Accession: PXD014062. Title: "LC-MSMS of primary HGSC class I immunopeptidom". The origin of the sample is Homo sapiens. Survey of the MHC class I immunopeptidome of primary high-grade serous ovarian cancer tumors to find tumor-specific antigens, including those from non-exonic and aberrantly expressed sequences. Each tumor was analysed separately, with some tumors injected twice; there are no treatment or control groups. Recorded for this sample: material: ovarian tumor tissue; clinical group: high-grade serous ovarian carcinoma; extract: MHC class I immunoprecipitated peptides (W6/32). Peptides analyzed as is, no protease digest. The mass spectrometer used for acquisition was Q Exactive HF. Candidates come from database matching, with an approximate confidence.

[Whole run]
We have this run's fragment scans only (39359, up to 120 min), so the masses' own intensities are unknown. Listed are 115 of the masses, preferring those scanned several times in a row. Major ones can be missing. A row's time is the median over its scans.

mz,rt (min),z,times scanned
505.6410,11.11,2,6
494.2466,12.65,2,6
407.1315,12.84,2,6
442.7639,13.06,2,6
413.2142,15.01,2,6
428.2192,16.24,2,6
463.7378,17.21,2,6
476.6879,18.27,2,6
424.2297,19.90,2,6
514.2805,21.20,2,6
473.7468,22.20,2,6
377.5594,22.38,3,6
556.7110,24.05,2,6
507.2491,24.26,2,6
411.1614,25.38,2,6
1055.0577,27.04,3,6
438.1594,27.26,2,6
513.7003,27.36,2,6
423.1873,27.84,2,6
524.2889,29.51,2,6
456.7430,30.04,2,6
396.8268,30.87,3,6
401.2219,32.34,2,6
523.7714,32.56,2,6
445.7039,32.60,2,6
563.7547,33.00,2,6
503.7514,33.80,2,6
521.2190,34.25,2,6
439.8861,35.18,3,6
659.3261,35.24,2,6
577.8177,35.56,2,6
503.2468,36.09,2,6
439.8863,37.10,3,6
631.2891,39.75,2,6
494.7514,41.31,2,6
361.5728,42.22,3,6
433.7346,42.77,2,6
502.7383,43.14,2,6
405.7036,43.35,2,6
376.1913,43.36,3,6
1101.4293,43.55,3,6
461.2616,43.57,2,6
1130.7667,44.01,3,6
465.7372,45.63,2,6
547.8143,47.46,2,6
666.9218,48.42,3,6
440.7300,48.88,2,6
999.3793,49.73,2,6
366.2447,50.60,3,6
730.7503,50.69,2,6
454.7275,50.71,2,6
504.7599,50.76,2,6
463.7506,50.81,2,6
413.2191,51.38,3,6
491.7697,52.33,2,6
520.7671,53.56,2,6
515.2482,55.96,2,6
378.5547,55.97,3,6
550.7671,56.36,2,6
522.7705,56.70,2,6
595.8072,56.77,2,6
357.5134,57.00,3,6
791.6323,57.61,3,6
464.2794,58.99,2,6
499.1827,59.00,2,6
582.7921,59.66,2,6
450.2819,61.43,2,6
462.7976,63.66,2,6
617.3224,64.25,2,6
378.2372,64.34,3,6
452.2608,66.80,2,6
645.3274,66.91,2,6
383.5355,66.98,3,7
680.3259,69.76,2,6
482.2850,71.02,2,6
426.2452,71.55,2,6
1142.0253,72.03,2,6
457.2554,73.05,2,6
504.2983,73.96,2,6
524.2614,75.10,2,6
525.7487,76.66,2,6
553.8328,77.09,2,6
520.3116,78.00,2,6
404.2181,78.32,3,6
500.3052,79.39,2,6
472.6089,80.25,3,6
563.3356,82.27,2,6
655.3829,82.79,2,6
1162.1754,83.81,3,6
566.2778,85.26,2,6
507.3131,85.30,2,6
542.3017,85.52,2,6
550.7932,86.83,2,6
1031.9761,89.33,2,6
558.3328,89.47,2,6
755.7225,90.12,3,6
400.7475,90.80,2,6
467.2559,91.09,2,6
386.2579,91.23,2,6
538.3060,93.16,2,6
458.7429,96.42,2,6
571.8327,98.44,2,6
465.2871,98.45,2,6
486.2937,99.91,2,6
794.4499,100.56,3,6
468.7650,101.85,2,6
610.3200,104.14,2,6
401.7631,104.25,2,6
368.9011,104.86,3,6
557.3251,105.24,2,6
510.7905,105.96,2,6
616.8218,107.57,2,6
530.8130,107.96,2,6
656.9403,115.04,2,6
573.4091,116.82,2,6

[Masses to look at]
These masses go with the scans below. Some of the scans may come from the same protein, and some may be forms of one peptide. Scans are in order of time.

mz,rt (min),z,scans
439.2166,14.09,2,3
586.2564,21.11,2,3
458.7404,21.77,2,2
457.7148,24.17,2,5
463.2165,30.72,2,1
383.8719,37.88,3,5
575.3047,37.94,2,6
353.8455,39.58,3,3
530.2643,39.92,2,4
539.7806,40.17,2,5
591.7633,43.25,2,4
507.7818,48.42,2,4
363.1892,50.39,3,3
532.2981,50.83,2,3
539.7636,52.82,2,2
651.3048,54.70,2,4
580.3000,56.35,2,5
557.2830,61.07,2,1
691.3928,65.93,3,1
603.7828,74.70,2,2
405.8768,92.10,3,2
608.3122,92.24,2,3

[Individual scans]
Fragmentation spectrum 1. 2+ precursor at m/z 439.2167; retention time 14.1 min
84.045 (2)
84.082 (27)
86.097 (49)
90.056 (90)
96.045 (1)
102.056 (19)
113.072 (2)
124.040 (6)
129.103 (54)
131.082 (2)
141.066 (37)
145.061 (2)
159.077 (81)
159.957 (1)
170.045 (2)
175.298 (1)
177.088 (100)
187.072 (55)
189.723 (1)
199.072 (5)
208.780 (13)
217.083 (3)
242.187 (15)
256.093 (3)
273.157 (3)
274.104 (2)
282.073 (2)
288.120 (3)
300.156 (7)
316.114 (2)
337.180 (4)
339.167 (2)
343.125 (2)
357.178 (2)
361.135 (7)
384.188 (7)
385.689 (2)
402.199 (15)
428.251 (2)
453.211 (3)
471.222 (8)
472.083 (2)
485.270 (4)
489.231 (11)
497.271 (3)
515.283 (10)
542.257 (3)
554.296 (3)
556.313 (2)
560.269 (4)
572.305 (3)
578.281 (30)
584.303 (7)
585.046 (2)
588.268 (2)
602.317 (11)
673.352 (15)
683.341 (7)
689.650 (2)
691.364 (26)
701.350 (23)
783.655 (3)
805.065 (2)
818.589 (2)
Assignments: y(2) at 177.088 | y(1) at 90.056 | a(2) at 159.077 | b(2) at 187.072 | L/I immonium at 86.097 | y(6) at 578.281 | K-NH3 immonium at 84.082 | y(7) at 691.364 | b(7) at 701.350 | E immonium at 102.056 | int(IK) at 242.187 | y(8)-NH3^2+ at 402.199 | y(7)-H2O at 673.352 | b(3) at 300.156 | b(7)-H2O at 683.341 | int(GSES) at 361.135 | int(SE-H2O) at 199.072 | y(6)-H2O at 560.269 | b(5) at 485.270 | y(7)-H2O^2+ at 337.180 | b(6) at 572.305 | b(6)-H2O at 554.296 | int(SE) at 217.083 | int(GSE-H2O) at 256.093 | y(3)-H2O at 288.120 | int(KGS) at 273.157 | int(GS) at 145.061 | E-H2O immonium at 84.045 | int(GSE) at 274.104 | b(8)-H2O^2+ at 385.689 | b(4) at 428.251
Sequences that fit: {"GEIKGSESA": 0.99}
Protein: La-related protein 1 (LARP1, Q6PKG0)

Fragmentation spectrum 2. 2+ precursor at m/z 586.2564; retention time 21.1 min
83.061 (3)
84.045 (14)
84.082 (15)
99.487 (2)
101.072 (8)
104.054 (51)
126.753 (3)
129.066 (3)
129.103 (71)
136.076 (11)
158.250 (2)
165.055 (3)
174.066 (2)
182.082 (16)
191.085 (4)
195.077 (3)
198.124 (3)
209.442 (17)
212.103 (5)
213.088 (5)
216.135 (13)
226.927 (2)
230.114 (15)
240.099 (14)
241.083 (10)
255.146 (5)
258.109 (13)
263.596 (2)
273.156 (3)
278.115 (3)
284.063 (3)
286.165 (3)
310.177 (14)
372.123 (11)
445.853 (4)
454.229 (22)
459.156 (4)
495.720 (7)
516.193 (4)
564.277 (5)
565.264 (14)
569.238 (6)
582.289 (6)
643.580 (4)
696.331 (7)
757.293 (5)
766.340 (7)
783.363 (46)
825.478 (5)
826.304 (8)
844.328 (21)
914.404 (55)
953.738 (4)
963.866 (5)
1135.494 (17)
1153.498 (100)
Assignments: y(8) at 914.404 | M immonium at 104.054 | y(7) at 783.363 | y(4) at 454.229 | b(8)-H2O at 844.328 | y(1) at 182.082 | K-NH3 immonium at 84.082 | a(2) at 230.114 | y(2) at 310.177 | E-H2O immonium at 84.045 | y(5)-NH3 at 565.264 | b(2)-H2O at 240.099 | int(SK) at 216.135 | b(2) at 258.109 | Y immonium at 136.076 | b(3)-NH3 at 372.123 | b(2)-NH3 at 241.083 | a(1) at 101.072 | y(6) at 696.331 | y(7)-NH3 at 766.340 | b(9)^2+ at 495.720 | y(5) at 582.289 | y(5)-H2O at 564.277 | b(7)-H2O at 757.293 | int(GSK-H2O) at 255.146 | b(4)-NH3 at 459.156 | int(GSK) at 273.156 | int(SK-H2O) at 198.124
Sequences that fit: {"QEMSNQGSKY": 0.99}
Protein: Clusterin (CLU, P10909)

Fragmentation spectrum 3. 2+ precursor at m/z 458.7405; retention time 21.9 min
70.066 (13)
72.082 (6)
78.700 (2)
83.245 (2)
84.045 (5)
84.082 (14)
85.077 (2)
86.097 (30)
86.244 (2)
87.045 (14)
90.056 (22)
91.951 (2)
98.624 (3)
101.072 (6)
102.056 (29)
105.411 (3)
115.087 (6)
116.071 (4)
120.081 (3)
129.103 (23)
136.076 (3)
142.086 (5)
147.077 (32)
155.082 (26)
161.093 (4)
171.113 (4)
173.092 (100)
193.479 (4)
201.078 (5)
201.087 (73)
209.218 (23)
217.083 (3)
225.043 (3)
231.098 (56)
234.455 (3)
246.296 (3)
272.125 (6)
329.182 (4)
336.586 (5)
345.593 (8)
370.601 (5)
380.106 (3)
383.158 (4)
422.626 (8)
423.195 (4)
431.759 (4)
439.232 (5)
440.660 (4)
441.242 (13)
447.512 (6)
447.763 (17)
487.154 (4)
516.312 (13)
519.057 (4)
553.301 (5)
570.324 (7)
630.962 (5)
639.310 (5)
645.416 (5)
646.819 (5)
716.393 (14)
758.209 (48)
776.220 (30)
Assignments: a(2) at 173.092 | b(2) at 201.087 | y(2) at 147.077 | L/I immonium at 86.097 | E immonium at 102.056 | y(1) at 90.056 | y(7) at 716.393 | K-NH3 immonium at 84.082 | y(5) at 516.312 | Q immonium at 101.072 | b(3) at 272.125 | b(6)-H2O at 639.310 | E-H2O immonium at 84.045 | b(4)-H2O at 383.158 | int(AEK) at 329.182
Sequences that fit: {"AEAEKQLGA": 0.95}
Protein: Endophilin-B2 (SH3GLB2, Q9NR46)

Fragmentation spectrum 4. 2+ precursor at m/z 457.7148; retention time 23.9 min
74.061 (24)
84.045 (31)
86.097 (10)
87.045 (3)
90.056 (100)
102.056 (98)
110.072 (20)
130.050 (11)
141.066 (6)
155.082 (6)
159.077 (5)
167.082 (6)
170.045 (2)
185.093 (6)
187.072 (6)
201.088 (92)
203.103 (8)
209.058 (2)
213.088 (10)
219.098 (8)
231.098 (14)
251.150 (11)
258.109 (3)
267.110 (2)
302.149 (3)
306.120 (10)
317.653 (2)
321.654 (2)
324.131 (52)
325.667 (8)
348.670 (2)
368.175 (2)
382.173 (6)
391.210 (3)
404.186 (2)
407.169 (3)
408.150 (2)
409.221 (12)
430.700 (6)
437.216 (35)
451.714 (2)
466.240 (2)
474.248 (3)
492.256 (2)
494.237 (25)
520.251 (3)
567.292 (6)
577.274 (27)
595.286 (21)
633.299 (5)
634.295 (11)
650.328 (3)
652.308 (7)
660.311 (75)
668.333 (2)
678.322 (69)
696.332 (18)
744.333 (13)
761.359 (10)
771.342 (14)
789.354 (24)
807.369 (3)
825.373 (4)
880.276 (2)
Assignments: y(1) at 90.056 | E immonium at 102.056 | y(2)-H2O at 201.088 | b(7)-H2O at 678.322 | b(3) at 324.131 | b(4) at 437.216 | E-H2O immonium at 84.045 | b(6)-H2O at 577.274 | b(5) at 494.237 | T immonium at 74.061 | b(6) at 595.286 | H immonium at 110.072 | b(7) at 696.332 | int(TE) at 231.098 | a(4) at 409.221 | int(HL) at 251.150 | b(3)-H2O at 306.120 | L/I immonium at 86.097 | int(TE-H2O) at 213.088 | y(2) at 219.098 | int(TT) at 203.103 | b(2) at 187.072 | a(6) at 567.292 | int(TT-H2O) at 185.093 | a(2) at 159.077 | b(8) at 825.373 | b(8)-H2O at 807.369 | b(8)-H2O^2+ at 404.186 | b(7)^2+ at 348.670 | a(5) at 466.240 | int(EH) at 267.110
Sequences that fit: {"GEHLGTTEA": 0.99}
Protein: Coatomer subunit gamma-1 (COPG1, Q9Y678)

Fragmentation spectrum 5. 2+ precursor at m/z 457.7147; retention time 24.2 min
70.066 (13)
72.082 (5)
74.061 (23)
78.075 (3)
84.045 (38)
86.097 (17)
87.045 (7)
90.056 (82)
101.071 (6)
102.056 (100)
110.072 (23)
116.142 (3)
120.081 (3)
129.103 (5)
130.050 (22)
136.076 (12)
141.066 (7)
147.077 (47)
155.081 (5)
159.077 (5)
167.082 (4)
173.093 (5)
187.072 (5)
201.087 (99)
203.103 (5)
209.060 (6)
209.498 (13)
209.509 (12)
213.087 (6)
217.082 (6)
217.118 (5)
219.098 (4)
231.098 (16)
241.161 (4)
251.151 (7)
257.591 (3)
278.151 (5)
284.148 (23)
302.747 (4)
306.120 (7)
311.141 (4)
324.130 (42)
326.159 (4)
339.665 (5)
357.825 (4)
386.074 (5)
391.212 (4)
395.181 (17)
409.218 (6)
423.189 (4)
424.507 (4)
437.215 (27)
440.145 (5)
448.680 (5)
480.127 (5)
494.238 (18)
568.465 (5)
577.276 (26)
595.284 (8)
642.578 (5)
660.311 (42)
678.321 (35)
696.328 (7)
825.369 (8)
The same precursor as scan 4 and at about the same time. Shared peaks include that scan's b(3), b(4), b(5), b(6), b(7), b(8), y(1) and y(2).
Assignments: E immonium at 102.056 | y(2)-H2O at 201.087 | y(1) at 90.056 | b(3) at 324.130 | E-H2O immonium at 84.045 | b(7)-H2O at 678.321 | b(4) at 437.215 | b(6)-H2O at 577.276 | T immonium at 74.061 | H immonium at 110.072 | b(5) at 494.238 | L/I immonium at 86.097 | int(TE) at 231.098 | b(8) at 825.369 | b(6) at 595.284 | b(7) at 696.328 | b(3)-H2O at 306.120 | int(HL) at 251.151 | int(TE-H2O) at 213.087 | a(4) at 409.218 | int(TT) at 203.103 | b(2) at 187.072 | a(2) at 159.077 | b(7)-H2O^2+ at 339.665 | y(2) at 219.098
Sequences that fit: {"GEHLGTTEA": 0.99}
Protein: Coatomer subunit gamma-1 (COPG1, Q9Y678)

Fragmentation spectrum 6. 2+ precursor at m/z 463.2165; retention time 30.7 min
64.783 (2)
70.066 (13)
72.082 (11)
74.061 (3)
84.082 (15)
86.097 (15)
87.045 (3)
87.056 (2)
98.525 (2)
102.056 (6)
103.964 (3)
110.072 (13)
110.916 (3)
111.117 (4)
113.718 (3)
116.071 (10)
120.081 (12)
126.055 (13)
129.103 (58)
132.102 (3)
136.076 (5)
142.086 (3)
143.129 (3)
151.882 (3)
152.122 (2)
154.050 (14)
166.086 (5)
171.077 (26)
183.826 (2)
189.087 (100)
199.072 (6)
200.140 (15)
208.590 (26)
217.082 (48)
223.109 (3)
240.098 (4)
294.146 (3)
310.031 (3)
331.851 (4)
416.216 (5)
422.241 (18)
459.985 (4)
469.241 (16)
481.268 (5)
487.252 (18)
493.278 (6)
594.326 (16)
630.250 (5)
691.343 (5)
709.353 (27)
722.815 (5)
Assignments: a(2) at 189.087 | b(2) at 217.082 | y(7) at 709.353 | y(4) at 422.241 | y(6) at 594.326 | int(AK) at 200.140 | K-NH3 immonium at 84.082 | F immonium at 120.081 | b(2)-H2O at 199.072 | y(5) at 493.278 | E immonium at 102.056 | int(DTAK) at 416.216 | y(1) at 166.086 | y(7)-H2O at 691.343 | y(3) at 294.146 | y(2) at 223.109 | T immonium at 74.061
Sequences that fit: {"SEDTAKAGF": 0.99}
Protein: Tyrosine-protein phosphatase non-receptor type 6 (PTPN6, P29350)

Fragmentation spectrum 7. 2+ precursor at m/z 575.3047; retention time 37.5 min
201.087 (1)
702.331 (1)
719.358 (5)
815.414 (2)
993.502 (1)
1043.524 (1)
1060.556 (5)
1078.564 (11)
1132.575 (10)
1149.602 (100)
Assignments: p at 1149.602 | b(6) at 719.358 | b(9) at 1060.556 | b(7)-NH3 at 815.414 | b(6)-NH3 at 702.331 | y(9) at 993.502 | y(2)-H2O at 201.087 | b(9)-NH3 at 1043.524
Sequences that fit: {"RAYGRDIVEA": 0.90}
Protein: Glutamine synthetase (GLUL, P15104)

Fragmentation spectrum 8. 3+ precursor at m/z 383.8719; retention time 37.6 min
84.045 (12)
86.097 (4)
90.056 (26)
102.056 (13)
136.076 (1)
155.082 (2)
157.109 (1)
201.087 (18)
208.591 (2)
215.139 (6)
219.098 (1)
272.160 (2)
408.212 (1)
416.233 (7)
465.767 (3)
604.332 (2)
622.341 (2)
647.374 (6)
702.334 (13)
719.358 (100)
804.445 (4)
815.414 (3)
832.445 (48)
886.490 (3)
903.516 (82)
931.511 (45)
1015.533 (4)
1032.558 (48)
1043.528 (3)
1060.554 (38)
Assignments: b(6) at 719.358 | a(8) at 903.516 | a(9) at 1032.558 | b(7) at 832.445 | b(8) at 931.511 | b(9) at 1060.554 | y(1) at 90.056 | y(2)-H2O at 201.087 | b(6)-NH3 at 702.334 | E immonium at 102.056 | E-H2O immonium at 84.045 | L/I immonium at 86.097 | a(7) at 804.445 | b(7)-NH3 at 815.414 | b(9)-NH3 at 1043.528 | b(5) at 604.332 | b(7)-NH3^2+ at 408.212 | y(2) at 219.098 | Y immonium at 136.076
Sequences that fit: {"RAYGRDIVEA": 0.99}
Protein: Glutamine synthetase (GLUL, P15104)

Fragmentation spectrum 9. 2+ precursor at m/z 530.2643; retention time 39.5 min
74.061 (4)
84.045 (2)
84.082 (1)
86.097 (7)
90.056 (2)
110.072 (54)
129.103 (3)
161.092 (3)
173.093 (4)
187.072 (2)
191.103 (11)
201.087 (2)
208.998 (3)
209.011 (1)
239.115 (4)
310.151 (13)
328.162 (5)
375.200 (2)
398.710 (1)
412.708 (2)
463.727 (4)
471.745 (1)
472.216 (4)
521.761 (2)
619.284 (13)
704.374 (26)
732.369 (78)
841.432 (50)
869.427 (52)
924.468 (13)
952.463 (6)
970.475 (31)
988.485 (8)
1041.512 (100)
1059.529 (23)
Assignments: b(6) at 732.369 | H immonium at 110.072 | b(7) at 869.427 | y(7)-H2O at 841.432 | b(8) at 970.475 | a(6) at 704.374 | p at 1059.529 | y(3)-H2O at 310.151 | b(5) at 619.284 | y(2) at 191.103 | y(8) at 988.485 | L/I immonium at 86.097 | b(8)-H2O at 952.463 | y(3) at 328.162 | int(HT) at 239.115 | a(2) at 173.093 | T immonium at 74.061 | b(4) at 472.216 | E-H2O immonium at 84.045 | b(2) at 201.087 | y(1) at 90.056
Sequences that fit: {"AERDFIHTA": 0.99}
Protein: Endophilin-B2 (SH3GLB2, Q9NR46)

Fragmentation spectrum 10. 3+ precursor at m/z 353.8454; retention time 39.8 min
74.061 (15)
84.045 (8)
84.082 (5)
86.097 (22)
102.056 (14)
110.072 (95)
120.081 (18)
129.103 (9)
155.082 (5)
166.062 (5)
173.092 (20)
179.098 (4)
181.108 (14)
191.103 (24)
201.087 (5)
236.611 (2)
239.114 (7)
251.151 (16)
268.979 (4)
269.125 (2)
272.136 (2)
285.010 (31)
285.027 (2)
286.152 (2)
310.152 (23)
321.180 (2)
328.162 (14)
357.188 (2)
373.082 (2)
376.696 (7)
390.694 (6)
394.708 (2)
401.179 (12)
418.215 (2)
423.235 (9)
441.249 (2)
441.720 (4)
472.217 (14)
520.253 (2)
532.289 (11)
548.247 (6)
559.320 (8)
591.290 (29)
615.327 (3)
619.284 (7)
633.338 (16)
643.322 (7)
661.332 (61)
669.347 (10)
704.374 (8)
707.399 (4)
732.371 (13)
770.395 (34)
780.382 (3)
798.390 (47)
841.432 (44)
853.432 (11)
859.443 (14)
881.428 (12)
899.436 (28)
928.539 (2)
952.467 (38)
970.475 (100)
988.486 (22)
Same neutral mass as scan 9, at another charge and at about the same time. Shared peaks include scan 9's b(2), b(4), b(5), b(6), b(8), y(2), y(3) and y(8).
Assignments: b(8) at 970.475 | H immonium at 110.072 | y(7)-H2O at 841.432 | b(8)-H2O at 952.467 | a(5) at 591.290 | y(2) at 191.103 | y(3)-H2O at 310.152 | L/I immonium at 86.097 | y(8) at 988.486 | a(2) at 173.092 | F immonium at 120.081 | int(IH) at 251.151 | T immonium at 74.061 | b(4) at 472.217 | y(7) at 859.443 | E immonium at 102.056 | y(3) at 328.162 | b(6) at 732.371 | int(ERD) at 401.179 | int(RDFI) at 532.289 | y(4)-H2O at 423.235 | a(6) at 704.374 | E-H2O immonium at 84.045 | b(5) at 619.284 | int(HT) at 239.114 | int(ERDF) at 548.247 | b(2) at 201.087 | b(3)^2+ at 179.098 | int(ER) at 286.152 | b(3) at 357.188 | y(4) at 441.249 | b(4)^2+ at 236.611 | int(RD) at 272.136
Sequences that fit: {"AERDFIHTA": 0.99}
Protein: Endophilin-B2 (SH3GLB2, Q9NR46)

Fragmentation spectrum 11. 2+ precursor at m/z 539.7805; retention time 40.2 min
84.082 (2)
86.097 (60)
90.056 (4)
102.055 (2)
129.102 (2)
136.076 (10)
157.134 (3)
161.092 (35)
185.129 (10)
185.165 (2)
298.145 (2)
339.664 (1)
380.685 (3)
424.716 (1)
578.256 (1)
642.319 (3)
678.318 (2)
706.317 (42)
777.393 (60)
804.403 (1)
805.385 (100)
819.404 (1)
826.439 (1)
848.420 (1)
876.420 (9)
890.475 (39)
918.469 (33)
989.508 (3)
Assignments: b(6) at 805.385 | L/I immonium at 86.097 | a(6) at 777.393 | b(5) at 706.317 | a(7) at 890.475 | y(2) at 161.092 | b(7) at 918.469 | Y immonium at 136.076 | int(IA) at 185.129 | y(1) at 90.056 | int(IA-CO) at 157.134 | b(8) at 989.508 | a(5) at 678.318 | E immonium at 102.055 | b(4) at 578.256
Sequences that fit: {"YEREQVIAA": 0.99}
Protein: UV excision repair protein RAD23 homolog B (RAD23B, P54727)

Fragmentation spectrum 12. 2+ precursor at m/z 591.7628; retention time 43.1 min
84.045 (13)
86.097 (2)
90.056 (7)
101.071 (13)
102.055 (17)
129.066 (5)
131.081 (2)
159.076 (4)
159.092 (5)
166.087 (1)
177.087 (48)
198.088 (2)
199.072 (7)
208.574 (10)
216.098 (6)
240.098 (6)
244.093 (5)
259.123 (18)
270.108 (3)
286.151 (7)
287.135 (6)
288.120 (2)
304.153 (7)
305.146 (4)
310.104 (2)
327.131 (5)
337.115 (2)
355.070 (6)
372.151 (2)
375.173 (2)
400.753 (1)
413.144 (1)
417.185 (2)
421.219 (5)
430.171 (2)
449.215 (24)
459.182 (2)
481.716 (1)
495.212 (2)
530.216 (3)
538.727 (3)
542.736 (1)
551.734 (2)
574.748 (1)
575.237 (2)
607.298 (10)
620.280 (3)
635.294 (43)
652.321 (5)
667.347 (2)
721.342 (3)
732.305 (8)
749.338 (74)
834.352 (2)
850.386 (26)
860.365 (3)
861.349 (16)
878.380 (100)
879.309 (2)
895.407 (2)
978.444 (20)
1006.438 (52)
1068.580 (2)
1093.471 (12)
Assignments: b(6) at 878.380 | b(5) at 749.338 | b(7) at 1006.438 | y(2) at 177.087 | b(4) at 635.294 | a(6) at 850.386 | b(3) at 449.215 | a(7) at 978.444 | E immonium at 102.055 | b(6)-NH3 at 861.349 | E-H2O immonium at 84.045 | Q immonium at 101.071 | b(8) at 1093.471 | a(4) at 607.298 | b(5)-NH3 at 732.305 | y(1) at 90.056 | b(2) at 286.151 | int(QS) at 216.098 | y(3)-H2O at 287.135 | a(3) at 421.219 | int(NE) at 244.093 | W immonium at 159.092 | y(3) at 305.146 | y(2)-H2O at 159.076 | a(5) at 721.342 | y(5)-H2O at 530.216 | b(6)-H2O at 860.365 | b(8)-NH3^2+ at 538.727 | b(5)^2+ at 375.173 | b(7)-NH3^2+ at 495.212 | int(QS-H2O) at 198.088 | y(3)-NH3 at 288.120 | int(NEQ) at 372.151 | int(WNE) at 430.171 | int(NEQS) at 459.182
Sequences that fit: {"REYWNEQSA": 0.99}
Protein: Translocating chain-associated membrane protein 2 (TRAM2, Q15035)

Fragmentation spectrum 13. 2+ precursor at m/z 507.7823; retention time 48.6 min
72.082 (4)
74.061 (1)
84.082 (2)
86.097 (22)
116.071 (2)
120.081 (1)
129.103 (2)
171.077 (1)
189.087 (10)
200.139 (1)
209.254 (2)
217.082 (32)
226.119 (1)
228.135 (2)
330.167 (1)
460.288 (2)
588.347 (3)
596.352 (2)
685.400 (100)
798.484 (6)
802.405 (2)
Assignments: y(6) at 685.400 | b(2) at 217.082 | L/I immonium at 86.097 | a(2) at 189.087 | y(7) at 798.484 | y(5) at 588.347 | y(4) at 460.288 | int(PQRLT) at 596.352 | b(3) at 330.167 | int(PQ) at 226.119 | T immonium at 74.061
Sequences that fit: {"SEIPQRLTA": 0.98}
Protein: SWI/SNF-related matrix-associated actin-dependent regulator of chromatin subfamily D member 3 (SMARCD3, Q6STE5)

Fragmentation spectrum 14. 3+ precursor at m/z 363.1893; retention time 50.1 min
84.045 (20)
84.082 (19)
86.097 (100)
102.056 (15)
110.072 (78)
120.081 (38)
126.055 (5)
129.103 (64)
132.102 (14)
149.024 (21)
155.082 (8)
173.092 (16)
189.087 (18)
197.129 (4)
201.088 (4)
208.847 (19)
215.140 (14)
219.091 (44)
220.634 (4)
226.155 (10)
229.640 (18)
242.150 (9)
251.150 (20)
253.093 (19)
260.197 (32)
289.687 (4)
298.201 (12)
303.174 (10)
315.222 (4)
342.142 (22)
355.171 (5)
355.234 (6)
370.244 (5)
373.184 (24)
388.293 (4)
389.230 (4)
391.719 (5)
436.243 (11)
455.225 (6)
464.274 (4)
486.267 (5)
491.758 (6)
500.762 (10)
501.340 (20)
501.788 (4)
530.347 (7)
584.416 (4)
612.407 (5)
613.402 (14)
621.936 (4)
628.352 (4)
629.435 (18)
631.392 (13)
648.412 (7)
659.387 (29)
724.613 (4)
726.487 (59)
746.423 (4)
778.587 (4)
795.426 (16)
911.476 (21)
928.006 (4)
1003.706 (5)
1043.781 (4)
Assignments: L/I immonium at 86.097 | H immonium at 110.072 | F immonium at 120.081 | b(3) at 373.184 | y(3) at 342.142 | E-H2O immonium at 84.045 | a(2) at 189.087 | E immonium at 102.056 | y(7)^2+ at 436.243 | y(8)^2+ at 500.762 | int(RIFL) at 530.347 | y(4) at 455.225 | y(8)-H2O^2+ at 491.758 | b(3)-H2O at 355.171 | b(4) at 486.267 | b(6) at 746.423
Sequences that fit: {"SERIFLHDA": 0.99}
Protein: Trinucleotide repeat-containing gene 18 protein (TNRC18, O15417)

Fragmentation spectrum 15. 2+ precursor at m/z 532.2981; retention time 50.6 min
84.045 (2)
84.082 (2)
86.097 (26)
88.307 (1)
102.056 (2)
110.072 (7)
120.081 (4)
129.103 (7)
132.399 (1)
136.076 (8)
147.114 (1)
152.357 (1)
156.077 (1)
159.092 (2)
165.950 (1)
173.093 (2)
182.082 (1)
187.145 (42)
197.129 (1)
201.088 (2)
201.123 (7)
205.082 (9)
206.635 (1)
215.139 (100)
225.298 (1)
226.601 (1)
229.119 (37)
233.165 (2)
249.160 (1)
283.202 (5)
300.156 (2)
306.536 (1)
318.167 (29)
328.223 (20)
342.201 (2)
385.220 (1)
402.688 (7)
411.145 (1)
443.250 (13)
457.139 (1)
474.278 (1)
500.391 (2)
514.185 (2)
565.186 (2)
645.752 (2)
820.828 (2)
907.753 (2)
Assignments: none
Sequences that fit: unknown

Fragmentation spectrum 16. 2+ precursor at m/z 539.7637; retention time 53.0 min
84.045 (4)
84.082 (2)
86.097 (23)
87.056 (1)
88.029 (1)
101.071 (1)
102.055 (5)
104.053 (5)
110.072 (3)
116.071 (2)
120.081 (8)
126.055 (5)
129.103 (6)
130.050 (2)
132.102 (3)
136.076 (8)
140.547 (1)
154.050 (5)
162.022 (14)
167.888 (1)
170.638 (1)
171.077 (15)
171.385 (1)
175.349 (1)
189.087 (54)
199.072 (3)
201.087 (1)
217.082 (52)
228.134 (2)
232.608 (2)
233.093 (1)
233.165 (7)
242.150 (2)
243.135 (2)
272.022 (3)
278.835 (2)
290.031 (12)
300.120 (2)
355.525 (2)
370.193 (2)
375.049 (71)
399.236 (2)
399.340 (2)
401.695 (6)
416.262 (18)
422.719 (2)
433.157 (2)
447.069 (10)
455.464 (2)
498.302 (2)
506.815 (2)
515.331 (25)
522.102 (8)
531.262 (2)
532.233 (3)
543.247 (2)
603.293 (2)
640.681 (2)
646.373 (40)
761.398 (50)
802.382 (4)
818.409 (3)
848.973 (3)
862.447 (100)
Assignments: y(7) at 862.447 | a(2) at 189.087 | b(2) at 217.082 | y(6) at 761.398 | y(5) at 646.373 | y(4) at 515.331 | L/I immonium at 86.097 | y(3) at 416.262 | M immonium at 104.053 | E immonium at 102.055 | E-H2O immonium at 84.045 | b(2)-H2O at 199.072 | y(1) at 132.102 | b(4) at 433.157 | y(2)-H2O at 242.150 | y(4)-NH3 at 498.302 | b(3)-H2O at 300.120 | y(3)-NH3 at 399.236 | y(7)-H2O^2+ at 422.719 | y(2)-NH3 at 243.135 | Q immonium at 101.071
Sequences that fit: {"SETDMVRQI": 0.99}
Protein: Vacuolar protein sorting-associated protein 51 homolog (VPS51, Q9UID3)

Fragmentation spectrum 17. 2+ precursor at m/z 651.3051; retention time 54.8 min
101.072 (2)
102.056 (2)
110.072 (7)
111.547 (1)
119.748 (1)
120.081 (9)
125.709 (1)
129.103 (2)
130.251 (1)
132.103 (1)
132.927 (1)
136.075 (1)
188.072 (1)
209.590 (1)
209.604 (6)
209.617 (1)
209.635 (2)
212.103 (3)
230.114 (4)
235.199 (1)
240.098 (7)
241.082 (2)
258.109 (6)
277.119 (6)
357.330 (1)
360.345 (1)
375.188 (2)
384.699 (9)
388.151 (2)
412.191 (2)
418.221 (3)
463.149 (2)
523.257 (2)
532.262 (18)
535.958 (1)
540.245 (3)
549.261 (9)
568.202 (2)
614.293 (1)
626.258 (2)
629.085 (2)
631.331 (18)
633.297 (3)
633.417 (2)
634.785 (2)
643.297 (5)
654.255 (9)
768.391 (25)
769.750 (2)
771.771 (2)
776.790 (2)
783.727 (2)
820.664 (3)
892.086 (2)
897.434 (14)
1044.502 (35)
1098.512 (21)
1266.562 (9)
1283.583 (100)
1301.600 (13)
Assignments: y(8) at 1044.502 | y(6) at 768.391 | y(5) at 631.331 | y(4) at 532.262 | y(7) at 897.434 | p at 1301.600 | b(9)^2+ at 549.261 | b(5)-NH3 at 654.255 | F immonium at 120.081 | y(6)^2+ at 384.699 | b(2)-H2O at 240.098 | H immonium at 110.072 | b(2) at 258.109 | int(EF) at 277.119 | a(2) at 230.114 | y(3) at 418.221 | a(1) at 101.072 | b(2)-NH3 at 241.082 | E immonium at 102.056 | b(3)-NH3 at 388.151
Sequences that fit: {"QEFEHVNGRW": 0.99}
Protein: Chromodomain-helicase-DNA-binding protein 4 (CHD4, Q14839)

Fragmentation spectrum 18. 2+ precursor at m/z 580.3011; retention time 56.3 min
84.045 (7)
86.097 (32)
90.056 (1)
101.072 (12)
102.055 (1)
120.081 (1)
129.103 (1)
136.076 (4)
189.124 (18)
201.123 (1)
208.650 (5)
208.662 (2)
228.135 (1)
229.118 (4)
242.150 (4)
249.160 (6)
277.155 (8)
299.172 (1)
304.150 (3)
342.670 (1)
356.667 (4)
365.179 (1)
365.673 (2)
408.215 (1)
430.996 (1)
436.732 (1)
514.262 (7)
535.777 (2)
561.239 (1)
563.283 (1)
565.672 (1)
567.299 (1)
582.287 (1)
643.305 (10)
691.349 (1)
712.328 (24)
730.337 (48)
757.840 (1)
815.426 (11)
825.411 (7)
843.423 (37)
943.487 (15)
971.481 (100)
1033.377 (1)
Assignments: b(8) at 971.481 | b(6) at 730.337 | b(7) at 843.423 | L/I immonium at 86.097 | b(6)-H2O at 712.328 | y(2) at 189.124 | a(8) at 943.487 | Q immonium at 101.072 | a(7) at 815.426 | b(5) at 643.305 | b(7)-H2O at 825.411 | E-H2O immonium at 84.045 | b(4) at 514.262 | int(LQ) at 242.150 | int(LD) at 229.118 | b(6)-H2O^2+ at 356.667 | b(6)^2+ at 365.673 | b(9)^2+ at 535.777 | int(QV) at 228.135 | y(1) at 90.056 | int(SL) at 201.123 | y(3)-H2O at 299.172 | E immonium at 102.055
Sequences that fit: {"RELDESLQVA": 0.99}
Protein: Clusterin (CLU, P10909)

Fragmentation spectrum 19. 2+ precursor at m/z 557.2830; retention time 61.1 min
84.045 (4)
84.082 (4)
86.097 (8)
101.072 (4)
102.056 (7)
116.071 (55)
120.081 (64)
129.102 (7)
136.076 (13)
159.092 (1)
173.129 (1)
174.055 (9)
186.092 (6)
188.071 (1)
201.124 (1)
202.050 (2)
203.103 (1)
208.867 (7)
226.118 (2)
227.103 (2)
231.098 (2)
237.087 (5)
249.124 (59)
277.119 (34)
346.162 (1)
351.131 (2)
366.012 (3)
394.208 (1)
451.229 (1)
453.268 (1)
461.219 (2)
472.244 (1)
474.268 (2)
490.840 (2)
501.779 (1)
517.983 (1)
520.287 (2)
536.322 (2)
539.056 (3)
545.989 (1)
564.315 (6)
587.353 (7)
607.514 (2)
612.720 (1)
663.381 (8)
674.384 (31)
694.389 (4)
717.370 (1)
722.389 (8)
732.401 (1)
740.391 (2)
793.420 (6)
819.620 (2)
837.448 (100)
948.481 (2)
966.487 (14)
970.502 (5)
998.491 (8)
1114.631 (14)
Assignments: y(7) at 837.448 | F immonium at 120.081 | a(2) at 249.124 | y(1) at 116.071 | b(2) at 277.119 | y(6) at 674.384 | y(8) at 966.487 | Y immonium at 136.076 | L/I immonium at 86.097 | b(8) at 998.491 | y(5) at 587.353 | E immonium at 102.056 | a(8) at 970.502 | E-H2O immonium at 84.045 | y(8)-H2O at 948.481 | int(YSIR) at 520.287 | y(4) at 474.268 | int(TT) at 203.103 | int(SI) at 201.124 | int(SI-CO) at 173.129
Sequences that fit: {"FEYSIRTTP": 0.99}
Protein: Kelch-like protein 8 (KLHL8, Q9P2G9)

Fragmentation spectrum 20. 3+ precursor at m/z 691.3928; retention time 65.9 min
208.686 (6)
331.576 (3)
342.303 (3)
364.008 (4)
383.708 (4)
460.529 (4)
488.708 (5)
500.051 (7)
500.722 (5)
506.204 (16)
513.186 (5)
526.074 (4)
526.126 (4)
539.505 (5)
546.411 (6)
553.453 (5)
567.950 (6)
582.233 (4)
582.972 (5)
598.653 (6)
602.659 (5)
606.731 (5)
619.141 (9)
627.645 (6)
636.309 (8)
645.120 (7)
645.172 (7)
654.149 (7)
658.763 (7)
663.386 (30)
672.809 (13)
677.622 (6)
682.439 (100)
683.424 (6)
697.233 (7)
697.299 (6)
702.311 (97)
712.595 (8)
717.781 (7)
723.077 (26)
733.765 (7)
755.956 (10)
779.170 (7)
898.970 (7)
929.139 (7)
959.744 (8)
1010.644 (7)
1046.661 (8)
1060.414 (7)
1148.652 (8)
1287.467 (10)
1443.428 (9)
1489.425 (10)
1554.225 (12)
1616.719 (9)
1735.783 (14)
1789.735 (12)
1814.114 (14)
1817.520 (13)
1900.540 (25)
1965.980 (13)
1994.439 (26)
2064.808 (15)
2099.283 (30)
Assignments: none
Sequences that fit: unidentified

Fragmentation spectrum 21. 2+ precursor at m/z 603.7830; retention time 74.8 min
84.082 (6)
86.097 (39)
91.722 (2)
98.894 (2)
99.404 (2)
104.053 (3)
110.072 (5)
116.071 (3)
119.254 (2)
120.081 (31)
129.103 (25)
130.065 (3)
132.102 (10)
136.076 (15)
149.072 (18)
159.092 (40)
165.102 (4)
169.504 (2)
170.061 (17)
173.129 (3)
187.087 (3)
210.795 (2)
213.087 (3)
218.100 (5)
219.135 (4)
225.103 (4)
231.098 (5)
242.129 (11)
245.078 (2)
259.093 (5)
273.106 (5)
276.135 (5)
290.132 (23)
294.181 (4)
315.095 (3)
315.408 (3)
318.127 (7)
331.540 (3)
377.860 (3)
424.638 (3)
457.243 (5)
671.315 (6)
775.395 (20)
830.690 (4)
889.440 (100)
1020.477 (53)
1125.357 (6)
Assignments: y(8) at 889.440 | y(9) at 1020.477 | W immonium at 159.092 | L/I immonium at 86.097 | a(2) at 290.132 | y(7) at 775.395 | y(1) at 132.102 | b(2) at 318.127 | y(2) at 219.135 | M immonium at 104.053
Sequences that fit: {"WMNGDRIDSL": 0.99}
Protein: Clusterin (CLU, P10909)

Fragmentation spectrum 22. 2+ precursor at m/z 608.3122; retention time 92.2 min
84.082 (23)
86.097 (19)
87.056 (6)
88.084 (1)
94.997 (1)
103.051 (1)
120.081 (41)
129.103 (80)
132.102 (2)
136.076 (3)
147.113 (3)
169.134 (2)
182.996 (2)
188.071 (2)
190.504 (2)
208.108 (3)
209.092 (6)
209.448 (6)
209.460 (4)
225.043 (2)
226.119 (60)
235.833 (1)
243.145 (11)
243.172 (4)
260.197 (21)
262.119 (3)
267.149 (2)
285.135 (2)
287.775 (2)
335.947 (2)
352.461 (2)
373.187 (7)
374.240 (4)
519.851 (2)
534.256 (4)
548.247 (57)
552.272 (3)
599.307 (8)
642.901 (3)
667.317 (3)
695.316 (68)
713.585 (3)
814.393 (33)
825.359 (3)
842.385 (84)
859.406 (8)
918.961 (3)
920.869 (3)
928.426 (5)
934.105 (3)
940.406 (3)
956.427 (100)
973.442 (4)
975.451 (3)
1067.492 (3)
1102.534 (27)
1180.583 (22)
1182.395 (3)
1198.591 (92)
Assignments: b(7) at 956.427 | b(6) at 842.385 | b(5) at 695.316 | b(4) at 548.247 | F immonium at 120.081 | a(6) at 814.393 | K-NH3 immonium at 84.082 | y(2) at 260.197 | L/I immonium at 86.097 | int(NK) at 243.145 | p-H2O^2+ at 599.307 | N immonium at 87.056 | b(8)-NH3^2+ at 534.256 | y(2)-NH3 at 243.172 | y(3) at 374.240 | a(5) at 667.317 | b(8)-NH3 at 1067.492 | b(6)-NH3 at 825.359 | int(FN) at 262.119 | y(1) at 132.102
Sequences that fit: {"REFDFFNKI": 0.99}
Protein: Phosphatidylinositol 4-kinase alpha (PI4KA, P42356) (or a close relative)

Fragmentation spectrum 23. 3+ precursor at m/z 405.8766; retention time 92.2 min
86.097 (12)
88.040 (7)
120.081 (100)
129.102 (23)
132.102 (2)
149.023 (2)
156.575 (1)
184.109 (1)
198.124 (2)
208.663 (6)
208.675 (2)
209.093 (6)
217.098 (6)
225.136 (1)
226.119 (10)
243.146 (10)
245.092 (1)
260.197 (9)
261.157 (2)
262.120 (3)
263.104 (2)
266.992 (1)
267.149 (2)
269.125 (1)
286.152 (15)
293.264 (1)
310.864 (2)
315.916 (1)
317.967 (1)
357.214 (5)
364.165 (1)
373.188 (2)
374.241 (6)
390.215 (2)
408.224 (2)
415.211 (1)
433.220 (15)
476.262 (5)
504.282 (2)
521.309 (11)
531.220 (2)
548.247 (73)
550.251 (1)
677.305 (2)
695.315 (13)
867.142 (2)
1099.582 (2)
The same neutral mass as scan 22, at another charge and at about the same time. Shared peaks include that scan's b(4), b(5), y(1), y(2) and y(3).
Assignments: F immonium at 120.081 | b(4) at 548.247 | b(2) at 286.152 | b(3) at 433.220 | b(5) at 695.315 | L/I immonium at 86.097 | y(4) at 521.309 | int(NK) at 243.146 | y(2) at 260.197 | D immonium at 88.040 | y(3) at 374.241 | y(3)-NH3 at 357.214 | int(FN) at 262.120 | y(4)^2+ at 261.157 | b(5)-H2O at 677.305 | int(FNK) at 390.215 | y(1) at 132.102 | y(4)-NH3 at 504.282 | b(4)-NH3 at 531.220 | int(FD) at 263.104 | b(3)-H2O at 415.211 | b(2)-NH3 at 269.125
Sequences that fit: {"REFDFFNKI": 0.99}
Protein: Phosphatidylinositol 4-kinase alpha (PI4KA, P42356) (or a close relative)

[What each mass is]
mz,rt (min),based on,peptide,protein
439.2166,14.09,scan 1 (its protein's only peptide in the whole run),GEIKGSESA,LARP1 (rests on one peptide)
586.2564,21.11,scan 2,QEMSNQGSKY,CLU
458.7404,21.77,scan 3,AEAEKQLGA,SH3GLB2
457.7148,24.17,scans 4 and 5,GEHLGTTEA,COPG1
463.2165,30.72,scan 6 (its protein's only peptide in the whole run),SEDTAKAGF,PTPN6 (rests on one peptide)
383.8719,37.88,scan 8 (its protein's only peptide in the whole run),RAYGRDIVEA,GLUL (rests on one peptide)
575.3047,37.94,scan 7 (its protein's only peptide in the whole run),RAYGRDIVEA,GLUL (rests on one peptide)
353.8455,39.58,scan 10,AERDFIHTA,SH3GLB2
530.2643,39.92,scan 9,AERDFIHTA,SH3GLB2
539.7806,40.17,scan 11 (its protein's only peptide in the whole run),YEREQVIAA,RAD23B (rests on one peptide)
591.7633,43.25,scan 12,REYWNEQSA,TRAM2
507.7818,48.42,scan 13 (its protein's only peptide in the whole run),SEIPQRLTA,SMARCD3 (rests on one peptide)
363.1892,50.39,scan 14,SERIFLHDA,TNRC18
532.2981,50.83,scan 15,unknown,-
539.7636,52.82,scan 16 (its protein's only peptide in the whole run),SETDMVRQI,VPS51 (rests on one peptide)
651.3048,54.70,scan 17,QEFEHVNGRW,CHD4
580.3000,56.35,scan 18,RELDESLQVA,CLU
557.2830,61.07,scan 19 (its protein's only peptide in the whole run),FEYSIRTTP,KLHL8 (rests on one peptide)
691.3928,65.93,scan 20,unknown,-
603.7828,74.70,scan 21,WMNGDRIDSL,CLU
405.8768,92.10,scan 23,REFDFFNKI,PI4KA (or a close relative)
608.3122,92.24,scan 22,REFDFFNKI,PI4KA (or a close relative)

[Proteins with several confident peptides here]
- Scans 2, 18 and 21: 3 peptides of Clusterin (CLU, P10909). These scans cover residues 32-41, 153-162 and 325-334 of its 449 residues.
- Scans 3, 9 and 10: 2 peptides of Endophilin-B2 (SH3GLB2, Q9NR46). These scans cover residues 119-136 of its 395 residues.